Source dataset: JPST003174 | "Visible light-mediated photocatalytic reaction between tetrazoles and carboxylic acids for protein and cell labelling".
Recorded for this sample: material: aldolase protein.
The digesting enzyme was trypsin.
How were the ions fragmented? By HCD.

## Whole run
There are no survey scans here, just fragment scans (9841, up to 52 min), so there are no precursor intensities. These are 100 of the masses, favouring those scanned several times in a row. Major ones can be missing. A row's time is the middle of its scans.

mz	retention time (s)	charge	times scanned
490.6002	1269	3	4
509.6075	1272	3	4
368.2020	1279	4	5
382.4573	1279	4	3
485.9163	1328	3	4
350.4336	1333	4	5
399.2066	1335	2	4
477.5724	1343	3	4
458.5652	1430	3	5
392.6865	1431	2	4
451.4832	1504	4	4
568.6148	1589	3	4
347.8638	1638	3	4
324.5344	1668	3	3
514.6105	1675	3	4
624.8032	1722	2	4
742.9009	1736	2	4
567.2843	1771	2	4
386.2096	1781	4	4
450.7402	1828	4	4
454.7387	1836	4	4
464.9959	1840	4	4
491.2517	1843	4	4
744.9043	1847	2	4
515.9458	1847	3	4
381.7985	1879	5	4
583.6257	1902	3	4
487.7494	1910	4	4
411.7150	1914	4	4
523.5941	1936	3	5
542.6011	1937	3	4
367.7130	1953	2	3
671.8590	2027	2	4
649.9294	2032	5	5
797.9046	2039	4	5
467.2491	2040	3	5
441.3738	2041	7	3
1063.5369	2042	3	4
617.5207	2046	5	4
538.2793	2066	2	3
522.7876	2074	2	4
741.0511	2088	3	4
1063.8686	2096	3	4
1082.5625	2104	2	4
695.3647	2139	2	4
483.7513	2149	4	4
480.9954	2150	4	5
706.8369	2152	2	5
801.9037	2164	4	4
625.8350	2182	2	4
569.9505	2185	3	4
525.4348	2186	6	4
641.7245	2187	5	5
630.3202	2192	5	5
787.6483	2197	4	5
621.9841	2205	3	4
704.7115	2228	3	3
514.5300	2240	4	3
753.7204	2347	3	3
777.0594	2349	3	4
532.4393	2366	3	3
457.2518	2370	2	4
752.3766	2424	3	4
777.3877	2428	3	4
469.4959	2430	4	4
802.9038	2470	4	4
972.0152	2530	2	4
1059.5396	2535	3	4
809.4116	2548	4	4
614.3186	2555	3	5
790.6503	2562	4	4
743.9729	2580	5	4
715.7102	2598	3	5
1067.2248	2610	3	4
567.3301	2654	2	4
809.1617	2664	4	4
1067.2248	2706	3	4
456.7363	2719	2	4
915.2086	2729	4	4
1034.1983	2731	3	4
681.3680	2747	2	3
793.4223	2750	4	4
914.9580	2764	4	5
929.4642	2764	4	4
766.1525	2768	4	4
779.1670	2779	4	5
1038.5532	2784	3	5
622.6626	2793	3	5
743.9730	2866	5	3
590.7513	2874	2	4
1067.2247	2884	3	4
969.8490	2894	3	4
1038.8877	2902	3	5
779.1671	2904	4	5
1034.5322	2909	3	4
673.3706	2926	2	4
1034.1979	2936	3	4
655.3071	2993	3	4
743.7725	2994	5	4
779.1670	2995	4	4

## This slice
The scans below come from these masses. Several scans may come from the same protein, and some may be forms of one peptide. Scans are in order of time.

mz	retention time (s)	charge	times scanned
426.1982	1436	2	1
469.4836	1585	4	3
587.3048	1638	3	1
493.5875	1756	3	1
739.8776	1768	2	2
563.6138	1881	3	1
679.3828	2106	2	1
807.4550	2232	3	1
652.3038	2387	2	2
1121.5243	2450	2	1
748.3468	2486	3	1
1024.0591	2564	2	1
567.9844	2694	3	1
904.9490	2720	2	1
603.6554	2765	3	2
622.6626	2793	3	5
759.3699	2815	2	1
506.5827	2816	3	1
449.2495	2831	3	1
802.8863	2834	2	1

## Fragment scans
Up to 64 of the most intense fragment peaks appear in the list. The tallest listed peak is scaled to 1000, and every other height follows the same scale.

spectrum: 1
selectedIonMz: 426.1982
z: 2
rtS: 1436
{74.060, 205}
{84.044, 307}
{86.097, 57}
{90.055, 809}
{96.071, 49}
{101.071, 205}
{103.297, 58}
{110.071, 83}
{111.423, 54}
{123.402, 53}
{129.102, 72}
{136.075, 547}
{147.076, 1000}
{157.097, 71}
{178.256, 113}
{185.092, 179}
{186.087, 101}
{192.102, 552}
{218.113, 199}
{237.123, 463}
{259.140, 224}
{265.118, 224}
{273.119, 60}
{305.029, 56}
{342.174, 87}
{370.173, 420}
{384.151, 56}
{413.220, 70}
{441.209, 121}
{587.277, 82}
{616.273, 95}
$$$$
Proposed peptides:
* YTPSGQAGA	secure, 98%
Marked peaks: 147.08 = y2+; 90.06 = y1+; 136.08 = imm Y; 237.12 = a2+; 370.17 = internal-PSGQ; 84.04 = imm Q-NH3; 265.12 = b2+; 101.07 = imm Q; 74.06 = imm T; 218.11 = y3+; 185.09 = internal-PS; 441.21 = internal-PSGQA; 186.09 = internal-GQ; 616.27 = b6-H2O+; 587.28 = y7+; 157.10 = internal-PS-CO; 273.12 = internal-SGQ

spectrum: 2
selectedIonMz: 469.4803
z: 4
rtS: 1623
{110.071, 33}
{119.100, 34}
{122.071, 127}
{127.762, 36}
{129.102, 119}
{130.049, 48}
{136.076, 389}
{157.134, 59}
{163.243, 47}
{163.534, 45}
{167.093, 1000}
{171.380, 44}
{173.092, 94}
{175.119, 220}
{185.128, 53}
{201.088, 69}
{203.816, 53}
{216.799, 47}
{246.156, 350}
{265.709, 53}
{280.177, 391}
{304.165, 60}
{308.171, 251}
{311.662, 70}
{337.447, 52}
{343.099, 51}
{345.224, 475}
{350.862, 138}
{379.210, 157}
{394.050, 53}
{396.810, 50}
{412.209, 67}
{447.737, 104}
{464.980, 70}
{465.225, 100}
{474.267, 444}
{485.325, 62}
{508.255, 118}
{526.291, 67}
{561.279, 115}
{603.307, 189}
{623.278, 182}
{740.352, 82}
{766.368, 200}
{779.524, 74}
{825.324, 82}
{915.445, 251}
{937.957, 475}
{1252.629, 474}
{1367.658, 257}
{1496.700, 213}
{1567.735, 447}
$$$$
Proposed peptides:
* (+57.02)-HIAEDSDRKYEEVAR	uncertain, 40%
* H(+57.02)IAEDSDRKYEEVAR	outside chance, 35%
* something unlisted	outside chance, 25%
The fragments leave the site open.
Marked peaks for the leading candidate: 167.09 = a1+; 937.96 = parent++; 345.22 = y3+; 1252.63 = y10+; 1567.74 = y13+; 474.27 = y4+; 280.18 = a2+; 136.08 = imm Y; 246.16 = y2+; 1367.66 = y11+; 308.17 = b2+; 175.12 = y1+; 1496.70 = y12+; 766.37 = y6+; 603.31 = y5+; 623.28 = b5+; 379.21 = b3+; 350.86 = y8+++; 508.26 = b4+; 447.74 = y7++; 465.23 = parent-NH3++++; 173.09 = internal-AE-CO; 464.98 = parent-H2O++++; 201.09 = internal-AE; 157.13 = internal-IA-CO; 185.13 = internal-IA; 110.07 = imm H

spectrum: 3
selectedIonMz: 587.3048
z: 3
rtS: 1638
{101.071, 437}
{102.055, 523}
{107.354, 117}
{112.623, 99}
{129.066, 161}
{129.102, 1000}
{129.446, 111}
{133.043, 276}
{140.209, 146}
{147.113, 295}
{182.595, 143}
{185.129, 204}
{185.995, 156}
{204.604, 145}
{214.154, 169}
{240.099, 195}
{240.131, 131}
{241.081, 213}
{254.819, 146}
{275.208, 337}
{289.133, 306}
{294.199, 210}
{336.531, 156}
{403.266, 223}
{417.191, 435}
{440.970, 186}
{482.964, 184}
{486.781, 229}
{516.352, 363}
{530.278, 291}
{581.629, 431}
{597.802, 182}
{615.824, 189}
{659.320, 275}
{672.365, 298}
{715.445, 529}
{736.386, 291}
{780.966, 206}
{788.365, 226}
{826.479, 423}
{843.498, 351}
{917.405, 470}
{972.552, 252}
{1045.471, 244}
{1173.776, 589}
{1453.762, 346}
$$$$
Proposed peptides:
* C(+57.02)KQLEEEQQALQKK	secure, 99%
Marked peaks: 129.10 = y1-H2O+; 715.45 = y6+; 102.06 = imm E; 917.41 = b7+; 101.07 = imm Q; 417.19 = b3+; 581.63 = parent-NH3+++; 826.48 = y7-NH3+; 516.35 = y4+; 843.50 = y7+; 1453.76 = y12-H2O+; 275.21 = y2+; 289.13 = b2+; 672.37 = y11++; 147.11 = y1+; 736.39 = y12++; 530.28 = b4+; 133.04 = a1+; 659.32 = b5+; 972.55 = y8+; 1045.47 = b8+; 486.78 = y8++; 788.37 = b6+; 403.27 = y3+; 294.20 = y5++; 185.13 = internal-AL; 615.82 = y10++

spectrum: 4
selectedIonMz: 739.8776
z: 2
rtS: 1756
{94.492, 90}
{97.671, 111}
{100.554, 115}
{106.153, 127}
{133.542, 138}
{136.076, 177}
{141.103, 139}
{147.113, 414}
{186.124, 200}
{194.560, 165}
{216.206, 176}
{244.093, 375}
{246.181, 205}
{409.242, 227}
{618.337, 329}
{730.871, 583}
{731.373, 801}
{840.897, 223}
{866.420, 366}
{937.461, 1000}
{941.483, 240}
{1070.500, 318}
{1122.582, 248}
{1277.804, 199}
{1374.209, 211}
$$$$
Proposed peptides:
* ENLK(+57.02)AAQEEYVK	probable, 90%
Marked peaks: 937.46 = y8+; 731.37 = parent-NH3++; 730.87 = parent-H2O++; 147.11 = y1+; 244.09 = b2+; 866.42 = y7+; 618.34 = y10++; 1070.50 = b9+; 1122.58 = y9+; 941.48 = b8+; 409.24 = y3+; 246.18 = y2+; 136.08 = imm Y

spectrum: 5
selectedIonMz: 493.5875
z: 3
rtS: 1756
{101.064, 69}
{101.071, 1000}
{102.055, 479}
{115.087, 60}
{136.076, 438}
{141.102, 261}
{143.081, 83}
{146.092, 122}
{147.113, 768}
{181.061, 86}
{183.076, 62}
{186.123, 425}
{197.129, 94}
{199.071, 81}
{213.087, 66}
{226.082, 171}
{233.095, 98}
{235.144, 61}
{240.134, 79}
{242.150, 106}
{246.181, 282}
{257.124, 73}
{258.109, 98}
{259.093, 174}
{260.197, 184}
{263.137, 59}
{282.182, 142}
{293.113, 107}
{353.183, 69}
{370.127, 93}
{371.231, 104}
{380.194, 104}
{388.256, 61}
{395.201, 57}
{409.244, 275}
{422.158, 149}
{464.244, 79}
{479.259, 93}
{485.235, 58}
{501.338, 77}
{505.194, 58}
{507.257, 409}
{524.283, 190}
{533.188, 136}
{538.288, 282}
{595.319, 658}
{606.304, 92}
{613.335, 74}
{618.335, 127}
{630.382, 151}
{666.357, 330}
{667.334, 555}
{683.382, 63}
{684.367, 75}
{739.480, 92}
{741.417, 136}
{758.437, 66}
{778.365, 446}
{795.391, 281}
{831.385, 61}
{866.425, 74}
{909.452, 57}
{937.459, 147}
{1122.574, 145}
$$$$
The same neutral mass as scan 4, in a different charge state and at about the same time. The peaks in common include scan 4's y1+, y2+, y3+, y7+, y8+, y9+ and y10++.
Proposed peptides:
* ENLK(+57.02)AAQEEYVK	probable, 90%
Marked peaks: 101.07 = imm Q; 147.11 = y1+; 595.32 = b5-H2O+; 667.33 = y5+; 102.06 = a1+; 778.37 = y6-NH3+; 136.08 = imm Y; 666.36 = b6-H2O+; 246.18 = y2+; 538.29 = y4+; 795.39 = y6+; 409.24 = y3+; 524.28 = b4-H2O+; 259.09 = internal-EE; 226.08 = b2-H2O+; 422.16 = internal-EEY; 937.46 = y8+; 1122.57 = y9+; 618.34 = y10++; 293.11 = internal-EY; 258.11 = internal-QE; 143.08 = internal-AA; 684.37 = b6+; 613.34 = b5+; 866.43 = y7+; 115.09 = internal-AA-CO; 263.14 = b4-NH3++

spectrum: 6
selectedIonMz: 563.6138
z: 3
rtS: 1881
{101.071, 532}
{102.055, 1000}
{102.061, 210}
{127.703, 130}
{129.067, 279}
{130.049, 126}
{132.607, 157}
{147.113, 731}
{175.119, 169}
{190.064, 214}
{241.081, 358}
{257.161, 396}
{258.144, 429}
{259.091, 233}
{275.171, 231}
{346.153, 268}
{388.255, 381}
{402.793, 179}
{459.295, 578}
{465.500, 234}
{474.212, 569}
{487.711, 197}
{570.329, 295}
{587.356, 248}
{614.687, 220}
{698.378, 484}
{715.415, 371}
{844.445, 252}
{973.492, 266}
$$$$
Proposed peptides:
* (+57.02)-C(+57.02)KQLEEEQQALQK	favoured, 65%
* C(+57.02)K(+57.02)QLEEEQQALQK	outside chance, 10%
* something unlisted	outside chance, 25%
The fragments leave the site open.
Marked peaks for the leading candidate: 102.06 = imm E; 147.11 = y1+; 459.30 = y4+; 474.21 = b3+; 101.07 = imm Q; 698.38 = y6-NH3+; 258.14 = y2-NH3+; 257.16 = y2-H2O+; 388.26 = y3+; 715.42 = y6+; 241.08 = internal-EE-H2O; 570.33 = y5-NH3+; 346.15 = b2+; 973.49 = y8+; 844.45 = y7+; 587.36 = y5+; 259.09 = internal-EE; 275.17 = y2+; 190.06 = a1+; 487.71 = b7++

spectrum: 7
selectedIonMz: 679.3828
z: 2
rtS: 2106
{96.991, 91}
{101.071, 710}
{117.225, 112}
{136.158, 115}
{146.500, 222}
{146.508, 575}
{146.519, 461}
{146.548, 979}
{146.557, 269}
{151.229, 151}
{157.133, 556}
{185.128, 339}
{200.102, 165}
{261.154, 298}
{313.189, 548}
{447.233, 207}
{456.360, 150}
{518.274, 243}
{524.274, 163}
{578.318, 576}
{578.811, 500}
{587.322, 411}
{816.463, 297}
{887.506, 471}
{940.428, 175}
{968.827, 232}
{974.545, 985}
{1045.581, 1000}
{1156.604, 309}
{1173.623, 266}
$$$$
Proposed peptides:
* ALQASALK(+57.02)AWGGK	favoured, 75%
* something unlisted	outside chance, 25%
Marked peaks: 1045.58 = y10+; 974.55 = y9+; 101.07 = imm Q; 578.32 = y11-H2O++; 157.13 = a2+; 313.19 = b3+; 578.81 = y11-NH3++; 887.51 = y8+; 587.32 = y11++; 185.13 = b2+; 1156.60 = y11-NH3+; 261.15 = y3+; 816.46 = y7+; 1173.62 = y11+; 518.27 = y5+; 447.23 = y4+; 200.10 = internal-QA; 524.27 = b6-H2O+

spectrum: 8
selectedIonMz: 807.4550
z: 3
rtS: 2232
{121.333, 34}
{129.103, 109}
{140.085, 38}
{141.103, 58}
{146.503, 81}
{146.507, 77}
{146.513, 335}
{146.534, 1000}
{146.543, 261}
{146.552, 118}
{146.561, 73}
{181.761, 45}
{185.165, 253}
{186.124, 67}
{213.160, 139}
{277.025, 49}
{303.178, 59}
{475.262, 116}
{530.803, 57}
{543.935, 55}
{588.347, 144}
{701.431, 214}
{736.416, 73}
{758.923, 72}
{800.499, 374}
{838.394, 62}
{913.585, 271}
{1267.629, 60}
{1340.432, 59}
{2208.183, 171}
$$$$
Proposed peptides:
* IVSGKDYNVTANSRLVIITAGAR picked at isotope +2	probable, 90%
Marked peaks: 800.50 = y8+; 913.59 = y9+; 185.17 = a2+; 701.43 = y7+; 588.35 = y6+; 213.16 = b2+; 475.26 = y5+; 303.18 = y3+

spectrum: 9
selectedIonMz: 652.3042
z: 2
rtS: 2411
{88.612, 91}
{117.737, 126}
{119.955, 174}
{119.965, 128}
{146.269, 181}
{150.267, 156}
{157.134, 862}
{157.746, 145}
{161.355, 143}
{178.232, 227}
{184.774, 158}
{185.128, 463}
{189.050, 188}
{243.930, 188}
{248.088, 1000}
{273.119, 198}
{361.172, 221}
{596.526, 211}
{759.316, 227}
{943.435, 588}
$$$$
Proposed peptides:
* AISEELDNALND	favoured, 75%
* something unlisted	outside chance, 25%
Marked peaks: 248.09 = y2+; 157.13 = a2+; 943.44 = b9+; 185.13 = b2+; 361.17 = y3+

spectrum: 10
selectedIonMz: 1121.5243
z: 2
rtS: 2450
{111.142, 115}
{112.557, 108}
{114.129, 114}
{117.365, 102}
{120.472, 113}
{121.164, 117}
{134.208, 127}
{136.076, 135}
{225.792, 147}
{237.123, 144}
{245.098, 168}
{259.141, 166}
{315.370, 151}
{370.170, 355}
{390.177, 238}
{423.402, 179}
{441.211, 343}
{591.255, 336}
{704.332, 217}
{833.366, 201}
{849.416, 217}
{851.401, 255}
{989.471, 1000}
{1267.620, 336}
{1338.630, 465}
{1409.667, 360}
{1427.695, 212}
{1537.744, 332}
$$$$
Proposed peptides:
* YTPSGQAGAAASESLFISNHAY	probable, 90%
Marked peaks: 989.47 = y20++; 1338.63 = y12+; 1409.67 = y13+; 370.17 = internal-PSGQ; 441.21 = internal-PSGQA; 591.26 = y5+; 1267.62 = y11+; 1537.74 = y15+; 851.40 = y7+; 390.18 = y3+; 704.33 = y6+; 833.37 = b9+; 237.12 = a2+; 136.08 = imm Y

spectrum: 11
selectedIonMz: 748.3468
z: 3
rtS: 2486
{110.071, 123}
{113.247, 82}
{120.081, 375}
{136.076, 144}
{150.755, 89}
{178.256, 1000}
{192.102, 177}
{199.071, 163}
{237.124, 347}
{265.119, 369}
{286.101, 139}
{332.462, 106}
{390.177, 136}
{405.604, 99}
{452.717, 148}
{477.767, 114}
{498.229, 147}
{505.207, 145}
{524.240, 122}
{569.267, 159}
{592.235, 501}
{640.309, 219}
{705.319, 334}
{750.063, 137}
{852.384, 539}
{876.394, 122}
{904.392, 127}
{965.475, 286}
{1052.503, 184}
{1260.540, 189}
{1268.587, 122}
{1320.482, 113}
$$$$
Relative to scan 10, the neutral mass is about 0.98 Da heavier. The peaks in common include that scan's y3+. Moved by the same mass: that scan's y5+ to 592.24, y7+ to 852.38, y11+ to 1268.59.
Proposed peptides:
* YTPSGQAGAAASESLFISN(+0.98)HAY	probable, 90%
Marked peaks: 852.38 = y7+; 592.24 = y5+; 120.08 = imm F; 265.12 = b2+; 237.12 = a2+; 705.32 = b7+; 965.48 = y8+; 1260.54 = b14-H2O+; 1052.50 = y9+; 498.23 = internal-PSGQAG; 505.21 = y4+; 136.08 = imm Y; 390.18 = y3+; 110.07 = imm H; 1268.59 = y11+

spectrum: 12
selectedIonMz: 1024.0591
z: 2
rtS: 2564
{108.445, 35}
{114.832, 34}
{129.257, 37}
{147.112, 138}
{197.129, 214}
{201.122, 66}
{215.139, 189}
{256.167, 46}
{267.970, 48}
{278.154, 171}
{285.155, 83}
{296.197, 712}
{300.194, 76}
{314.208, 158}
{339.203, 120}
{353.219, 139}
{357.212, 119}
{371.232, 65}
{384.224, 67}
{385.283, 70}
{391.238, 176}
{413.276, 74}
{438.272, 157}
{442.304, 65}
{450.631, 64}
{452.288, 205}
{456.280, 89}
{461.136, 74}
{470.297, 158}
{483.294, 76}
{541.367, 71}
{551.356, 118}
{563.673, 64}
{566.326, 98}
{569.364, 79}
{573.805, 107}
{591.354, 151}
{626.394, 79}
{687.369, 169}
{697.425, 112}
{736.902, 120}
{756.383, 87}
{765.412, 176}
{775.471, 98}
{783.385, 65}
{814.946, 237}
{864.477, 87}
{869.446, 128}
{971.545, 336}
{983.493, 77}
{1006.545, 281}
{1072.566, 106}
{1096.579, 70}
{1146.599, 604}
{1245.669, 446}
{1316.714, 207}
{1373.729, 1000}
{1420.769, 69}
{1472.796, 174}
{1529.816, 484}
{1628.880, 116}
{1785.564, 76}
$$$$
Proposed peptides: no peptide assigned

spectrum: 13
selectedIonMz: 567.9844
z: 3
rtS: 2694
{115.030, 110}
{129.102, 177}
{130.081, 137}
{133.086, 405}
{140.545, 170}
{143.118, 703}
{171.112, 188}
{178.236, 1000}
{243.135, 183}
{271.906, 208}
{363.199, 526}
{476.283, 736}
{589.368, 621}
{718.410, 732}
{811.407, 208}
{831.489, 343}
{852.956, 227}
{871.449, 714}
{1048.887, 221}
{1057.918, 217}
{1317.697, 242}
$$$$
Proposed peptides:
* GIGSDKEAILELITSR	probable, 90%
Marked peaks: 476.28 = y4+; 718.41 = y6+; 871.45 = b9+; 143.12 = a2+; 589.37 = y5+; 363.20 = y3+; 831.49 = y7+; 171.11 = b2+; 243.14 = internal-LE

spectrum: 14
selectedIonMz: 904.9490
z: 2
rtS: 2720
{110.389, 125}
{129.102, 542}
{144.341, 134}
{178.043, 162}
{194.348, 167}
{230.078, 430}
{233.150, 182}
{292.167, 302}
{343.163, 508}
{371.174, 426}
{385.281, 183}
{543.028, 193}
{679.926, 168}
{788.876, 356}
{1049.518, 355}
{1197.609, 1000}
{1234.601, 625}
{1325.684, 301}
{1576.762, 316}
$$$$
Proposed peptides:
* YKAISEELDNALNDIT	probable, 90%
Marked peaks: 1234.60 = b11+; 343.16 = internal-LDN; 788.88 = b14++; 1049.52 = b9+; 1576.76 = b14+; 292.17 = b2+; 233.15 = y2+

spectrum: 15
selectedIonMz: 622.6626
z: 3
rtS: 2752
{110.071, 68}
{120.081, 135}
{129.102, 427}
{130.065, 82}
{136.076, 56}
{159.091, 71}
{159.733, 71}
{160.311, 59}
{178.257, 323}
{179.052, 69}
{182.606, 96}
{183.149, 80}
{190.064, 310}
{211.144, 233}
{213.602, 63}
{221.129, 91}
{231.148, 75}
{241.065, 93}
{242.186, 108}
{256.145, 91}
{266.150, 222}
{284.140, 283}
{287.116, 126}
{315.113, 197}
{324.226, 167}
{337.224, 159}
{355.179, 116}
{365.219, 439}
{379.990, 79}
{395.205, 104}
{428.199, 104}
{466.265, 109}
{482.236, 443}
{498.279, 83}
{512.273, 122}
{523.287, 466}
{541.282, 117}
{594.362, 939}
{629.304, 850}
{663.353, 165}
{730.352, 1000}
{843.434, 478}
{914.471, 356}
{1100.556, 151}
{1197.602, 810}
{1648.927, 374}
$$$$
Proposed peptides:
* (+57.02)-C(+57.02)PLLKPWALTFSYGR	probable, 85%
* something unlisted	outside chance, 15%
Marked peaks: 730.35 = y6+; 629.30 = y5+; 1197.60 = y10+; 843.43 = y7+; 482.24 = y4+; 1648.93 = y14+; 914.47 = y8+; 190.06 = a1+; 284.14 = internal-PW; 211.14 = internal-PL; 315.11 = b2+; 324.23 = internal-PLL; 663.35 = y11++; 1100.56 = y9+; 120.08 = imm F; 287.12 = a2+; 512.27 = b8++; 541.28 = b4+; 355.18 = internal-PWA; 242.19 = internal-LK; 395.21 = y3+; 428.20 = b3+; 256.15 = internal-PW-CO; 183.15 = internal-PL-CO; 159.09 = imm W; 136.08 = imm Y

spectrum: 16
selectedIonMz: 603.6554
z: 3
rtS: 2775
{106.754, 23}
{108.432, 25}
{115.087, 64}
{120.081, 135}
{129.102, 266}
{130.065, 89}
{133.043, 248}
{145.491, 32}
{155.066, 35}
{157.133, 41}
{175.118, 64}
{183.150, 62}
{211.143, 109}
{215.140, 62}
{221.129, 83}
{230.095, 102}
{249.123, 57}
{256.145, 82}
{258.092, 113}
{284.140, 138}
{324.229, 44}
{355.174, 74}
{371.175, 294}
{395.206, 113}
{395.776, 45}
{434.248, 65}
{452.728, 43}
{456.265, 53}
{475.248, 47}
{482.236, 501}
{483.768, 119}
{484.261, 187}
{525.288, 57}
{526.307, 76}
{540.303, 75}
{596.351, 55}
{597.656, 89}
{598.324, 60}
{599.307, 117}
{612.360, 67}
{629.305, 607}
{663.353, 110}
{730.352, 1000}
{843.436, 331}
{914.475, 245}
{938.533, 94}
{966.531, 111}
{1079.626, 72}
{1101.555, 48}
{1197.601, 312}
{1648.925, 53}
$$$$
Relative to scan 15, the neutral mass is about 57.02 Da lighter. The peaks in common include that scan's y4+, y5+, y6+, y7+, y8+, y10+, y11++ and y14+. Shifted by that mass, divided by the ion's charge: scan 15's b2+ to 258.09, b3+ to 371.18, b4+ to 484.26, b8++ to 483.77.
Proposed peptides:
* C(+57.02)PLLKPWALTFSYGR	secure, 99%
Marked peaks: 730.35 = y6+; 629.31 = y5+; 482.24 = y4+; 843.44 = y7+; 1197.60 = y10+; 371.18 = b3+; 133.04 = a1+; 914.48 = y8+; 484.26 = b4+; 284.14 = internal-PW; 120.08 = imm F; 483.77 = b8++; 599.31 = y10++; 258.09 = b2+; 395.21 = y3+; 966.53 = b8+; 663.35 = y11++; 211.14 = internal-PL; 230.10 = a2+; 938.53 = a8+; 597.66 = parent-H2O+++; 221.13 = internal-TF-CO; 256.15 = internal-PW-CO; 540.30 = b9++; 1079.63 = b9+; 612.36 = b5+; 175.12 = y1+; 183.15 = internal-PL-CO; 215.14 = internal-LT; 249.12 = internal-TF; 456.27 = a4+; 1648.93 = y14+; 475.25 = b8-NH3++; 324.23 = internal-PLL

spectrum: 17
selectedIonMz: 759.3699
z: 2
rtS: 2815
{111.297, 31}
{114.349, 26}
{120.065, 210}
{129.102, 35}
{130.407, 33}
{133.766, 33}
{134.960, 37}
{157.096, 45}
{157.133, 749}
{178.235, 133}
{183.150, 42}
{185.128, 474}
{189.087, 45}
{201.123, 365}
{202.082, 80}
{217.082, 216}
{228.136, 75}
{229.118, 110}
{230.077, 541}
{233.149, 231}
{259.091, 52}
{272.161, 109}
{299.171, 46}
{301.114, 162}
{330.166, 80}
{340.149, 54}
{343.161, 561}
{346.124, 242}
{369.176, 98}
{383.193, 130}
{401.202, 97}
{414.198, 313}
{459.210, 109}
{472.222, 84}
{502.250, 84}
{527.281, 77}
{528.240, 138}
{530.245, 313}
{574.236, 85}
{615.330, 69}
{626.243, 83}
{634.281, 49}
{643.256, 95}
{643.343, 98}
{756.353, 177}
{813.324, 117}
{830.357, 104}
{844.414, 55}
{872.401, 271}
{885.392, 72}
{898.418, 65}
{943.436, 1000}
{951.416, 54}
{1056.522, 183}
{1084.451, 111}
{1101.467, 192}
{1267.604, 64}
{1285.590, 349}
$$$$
Relative to scan 14, the neutral mass is about 291.16 Da lighter. Recurring here: scan 14's y2+. Moved by the same mass: scan 14's b11+ to 943.44 (b9+ here), b14+ to 1285.59 (b12+ here).
Proposed peptides:
* AISEELDNALNDIT	secure, 99%
Marked peaks: 943.44 = b9+; 157.13 = a2+; 343.16 = internal-LDN; 230.08 = internal-DN; 185.13 = b2+; 201.12 = internal-IS; 1285.59 = b12+; 530.25 = b5+; 414.20 = internal-LDNA; 872.40 = b8+; 346.12 = internal-SEE; 233.15 = y2+; 217.08 = internal-SE; 120.07 = y1+; 1056.52 = b10+; 301.11 = internal-DNA; 383.19 = b4-H2O+; 229.12 = internal-LD; 459.21 = internal-ISEE; 272.16 = b3+; 401.20 = b4+; 502.25 = a5+; 202.08 = internal-DN-CO; 330.17 = y3-H2O+; 228.14 = internal-LN; 259.09 = internal-EE; 299.17 = internal-NAL; 189.09 = internal-SE-CO

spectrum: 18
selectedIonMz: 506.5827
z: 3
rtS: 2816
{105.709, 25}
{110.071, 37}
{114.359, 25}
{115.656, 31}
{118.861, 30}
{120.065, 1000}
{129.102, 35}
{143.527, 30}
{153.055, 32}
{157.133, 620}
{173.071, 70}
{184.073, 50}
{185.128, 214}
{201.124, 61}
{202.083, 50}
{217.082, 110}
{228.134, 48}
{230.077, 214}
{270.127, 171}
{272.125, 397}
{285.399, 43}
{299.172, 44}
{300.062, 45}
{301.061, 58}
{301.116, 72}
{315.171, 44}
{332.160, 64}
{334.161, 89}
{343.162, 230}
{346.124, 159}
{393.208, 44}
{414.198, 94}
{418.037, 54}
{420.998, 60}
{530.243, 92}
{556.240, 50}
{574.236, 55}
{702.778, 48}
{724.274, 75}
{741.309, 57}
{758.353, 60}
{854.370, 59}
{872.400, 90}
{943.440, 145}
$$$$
The same neutral mass as scan 17, in a different charge state and at about the same time. The peaks in common include scan 17's b2+, b5+, b8+, b9+ and y1+.
Proposed peptides:
* AISEELDNALNDIT	probable, 90%
Marked peaks: 120.07 = y1+; 157.13 = a2+; 343.16 = internal-LDN; 230.08 = internal-DN; 185.13 = b2+; 346.12 = internal-SEE; 943.44 = b9+; 217.08 = internal-SE; 414.20 = internal-LDNA; 530.24 = b5+; 872.40 = b8+; 301.12 = internal-DNA; 201.12 = internal-IS; 758.35 = b7+; 202.08 = internal-DN-CO; 228.13 = internal-LN; 299.17 = internal-NAL

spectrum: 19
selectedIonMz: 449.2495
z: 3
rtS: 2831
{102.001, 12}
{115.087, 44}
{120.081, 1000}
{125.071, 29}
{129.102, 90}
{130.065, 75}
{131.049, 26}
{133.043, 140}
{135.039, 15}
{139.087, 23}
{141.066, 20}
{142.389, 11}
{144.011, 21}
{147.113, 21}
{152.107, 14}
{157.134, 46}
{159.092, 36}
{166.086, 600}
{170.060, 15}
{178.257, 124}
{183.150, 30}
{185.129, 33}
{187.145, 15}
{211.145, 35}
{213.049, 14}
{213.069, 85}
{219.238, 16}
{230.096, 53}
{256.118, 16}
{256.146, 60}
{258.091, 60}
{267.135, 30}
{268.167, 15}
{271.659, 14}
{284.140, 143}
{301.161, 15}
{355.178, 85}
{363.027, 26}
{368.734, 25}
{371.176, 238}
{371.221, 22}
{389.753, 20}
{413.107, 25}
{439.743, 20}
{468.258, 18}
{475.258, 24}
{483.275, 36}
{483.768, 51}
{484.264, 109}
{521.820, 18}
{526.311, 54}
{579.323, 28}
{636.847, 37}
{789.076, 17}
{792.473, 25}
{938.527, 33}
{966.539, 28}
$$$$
Against scan 16, the neutral mass is about 463.22 Da lighter. The peaks in common include scan 16's b2+, b3+, b4+, b8+ and b8++. Shifted by that mass: that scan's y5+ to 166.09 (y1+ here), y6+ to 267.14 (y2+ here).
Proposed peptides:
* C(+57.02)PLLKPWALTF	secure, 99%
Marked peaks: 120.08 = imm F; 166.09 = y1+; 371.18 = b3+; 284.14 = internal-PW; 133.04 = a1+; 484.26 = b4+; 355.18 = internal-PWA; 258.09 = b2+; 256.15 = internal-PW-CO; 230.10 = a2+; 483.77 = b8++; 157.13 = internal-AL-CO; 159.09 = imm W; 483.28 = internal-KPWA; 211.15 = internal-PL; 938.53 = a8+; 185.13 = internal-AL; 183.15 = internal-PL-CO; 267.14 = y2+; 966.54 = b8+; 475.26 = b8-NH3++; 439.74 = b7-NH3++

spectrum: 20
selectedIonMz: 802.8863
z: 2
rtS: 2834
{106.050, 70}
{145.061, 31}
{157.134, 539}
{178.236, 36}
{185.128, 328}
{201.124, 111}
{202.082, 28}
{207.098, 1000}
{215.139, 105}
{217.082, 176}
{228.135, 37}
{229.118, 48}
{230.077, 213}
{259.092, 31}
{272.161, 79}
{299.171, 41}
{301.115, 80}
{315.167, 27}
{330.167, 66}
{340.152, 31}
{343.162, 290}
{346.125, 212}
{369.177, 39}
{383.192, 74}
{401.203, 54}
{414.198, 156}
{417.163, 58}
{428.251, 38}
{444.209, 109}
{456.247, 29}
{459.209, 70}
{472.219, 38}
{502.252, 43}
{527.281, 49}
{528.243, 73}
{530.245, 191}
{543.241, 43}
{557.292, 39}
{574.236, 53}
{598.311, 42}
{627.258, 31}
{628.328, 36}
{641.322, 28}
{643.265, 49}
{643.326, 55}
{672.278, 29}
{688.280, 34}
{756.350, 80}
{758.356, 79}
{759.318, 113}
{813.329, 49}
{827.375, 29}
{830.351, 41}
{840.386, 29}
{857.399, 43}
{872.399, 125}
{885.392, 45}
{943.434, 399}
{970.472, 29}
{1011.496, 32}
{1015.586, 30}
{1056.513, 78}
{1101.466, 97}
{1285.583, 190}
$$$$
Compared with scan 18, the neutral mass is about 87.03 Da heavier. Recurring here: that scan's b2+, b5+, b7+, b8+ and b9+. Shifted by that mass: scan 18's y1+ to 207.10 (y2+ here).
Proposed peptides:
* AISEELDNALNDITS	secure, 99%
Marked peaks: 207.10 = y2+; 157.13 = a2+; 943.43 = b9+; 185.13 = b2+; 343.16 = internal-LDN; 230.08 = internal-DN; 346.13 = internal-SEE; 530.25 = b5+; 1285.58 = b12+; 217.08 = internal-SE; 414.20 = internal-LDNA; 872.40 = b8+; 201.12 = internal-IS; 444.21 = internal-NDIT; 215.14 = internal-IT; 301.12 = internal-DNA; 272.16 = b3+; 758.36 = b7+; 1056.51 = b10+; 383.19 = b4-H2O+; 106.05 = y1+; 459.21 = internal-ISEE; 330.17 = internal-ISE; 643.33 = b6+; 401.20 = b4+; 229.12 = internal-LD; 502.25 = a5+; 299.17 = internal-NAL; 228.14 = internal-LN; 259.09 = internal-EE; 456.25 = internal-LNDI; 202.08 = internal-DN-CO

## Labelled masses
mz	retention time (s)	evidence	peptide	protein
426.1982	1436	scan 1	YTPSGQAGA	ALDOA
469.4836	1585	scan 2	(+57.02)-HIAEDSDRKYEEVAR (only a guess)	TPM2, if the peptide is right
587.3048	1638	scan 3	C(+57.02)KQLEEEQQALQKK	TPM2
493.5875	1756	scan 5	ENLK(+57.02)AAQEEYVK	ALDOA
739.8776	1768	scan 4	ENLK(+57.02)AAQEEYVK	ALDOA
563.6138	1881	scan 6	(+57.02)-C(+57.02)KQLEEEQQALQK (uncertain)	TPM2, if the peptide is right
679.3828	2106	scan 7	ALQASALK(+57.02)AWGGK (uncertain)	ALDOA, if the peptide is right
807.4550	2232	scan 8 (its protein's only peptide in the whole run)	IVSGKDYNVTANSRLVIITAGAR picked at isotope +2	LDHA (rests on one peptide)
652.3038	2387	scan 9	AISEELDNALND (uncertain)	TPM2, if the peptide is right
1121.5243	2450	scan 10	YTPSGQAGAAASESLFISNHAY	ALDOA
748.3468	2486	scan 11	YTPSGQAGAAASESLFISN(+0.98)HAY	ALDOA
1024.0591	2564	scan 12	not assigned	-
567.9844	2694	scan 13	GIGSDKEAILELITSR	ANXA6
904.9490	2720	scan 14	YKAISEELDNALNDIT	TPM2
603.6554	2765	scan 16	C(+57.02)PLLKPWALTFSYGR	ALDOA
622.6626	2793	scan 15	(+57.02)-C(+57.02)PLLKPWALTFSYGR	ALDOA
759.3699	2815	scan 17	AISEELDNALNDIT	TPM2
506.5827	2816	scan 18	AISEELDNALNDIT	TPM2
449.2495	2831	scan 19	C(+57.02)PLLKPWALTF	ALDOA
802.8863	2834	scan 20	AISEELDNALNDITS	TPM2

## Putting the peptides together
- Scans 1, 4, 5, 10, 11, 15, 16 and 19: 5 peptides of Fructose-bisphosphate aldolase A (ALDOA, P00883). These scans cover residues 290-304, 319-330 and 343-364 of its 364 residues. Scan 7 may belong here too.
- Scans 3, 14, 17, 18 and 20: 4 peptides of Tropomyosin beta chain (TPM2, P58776). These scans cover residues 36-49 and 267-283 of its 284 residues. Scans 2, 6 and 9 may belong here too.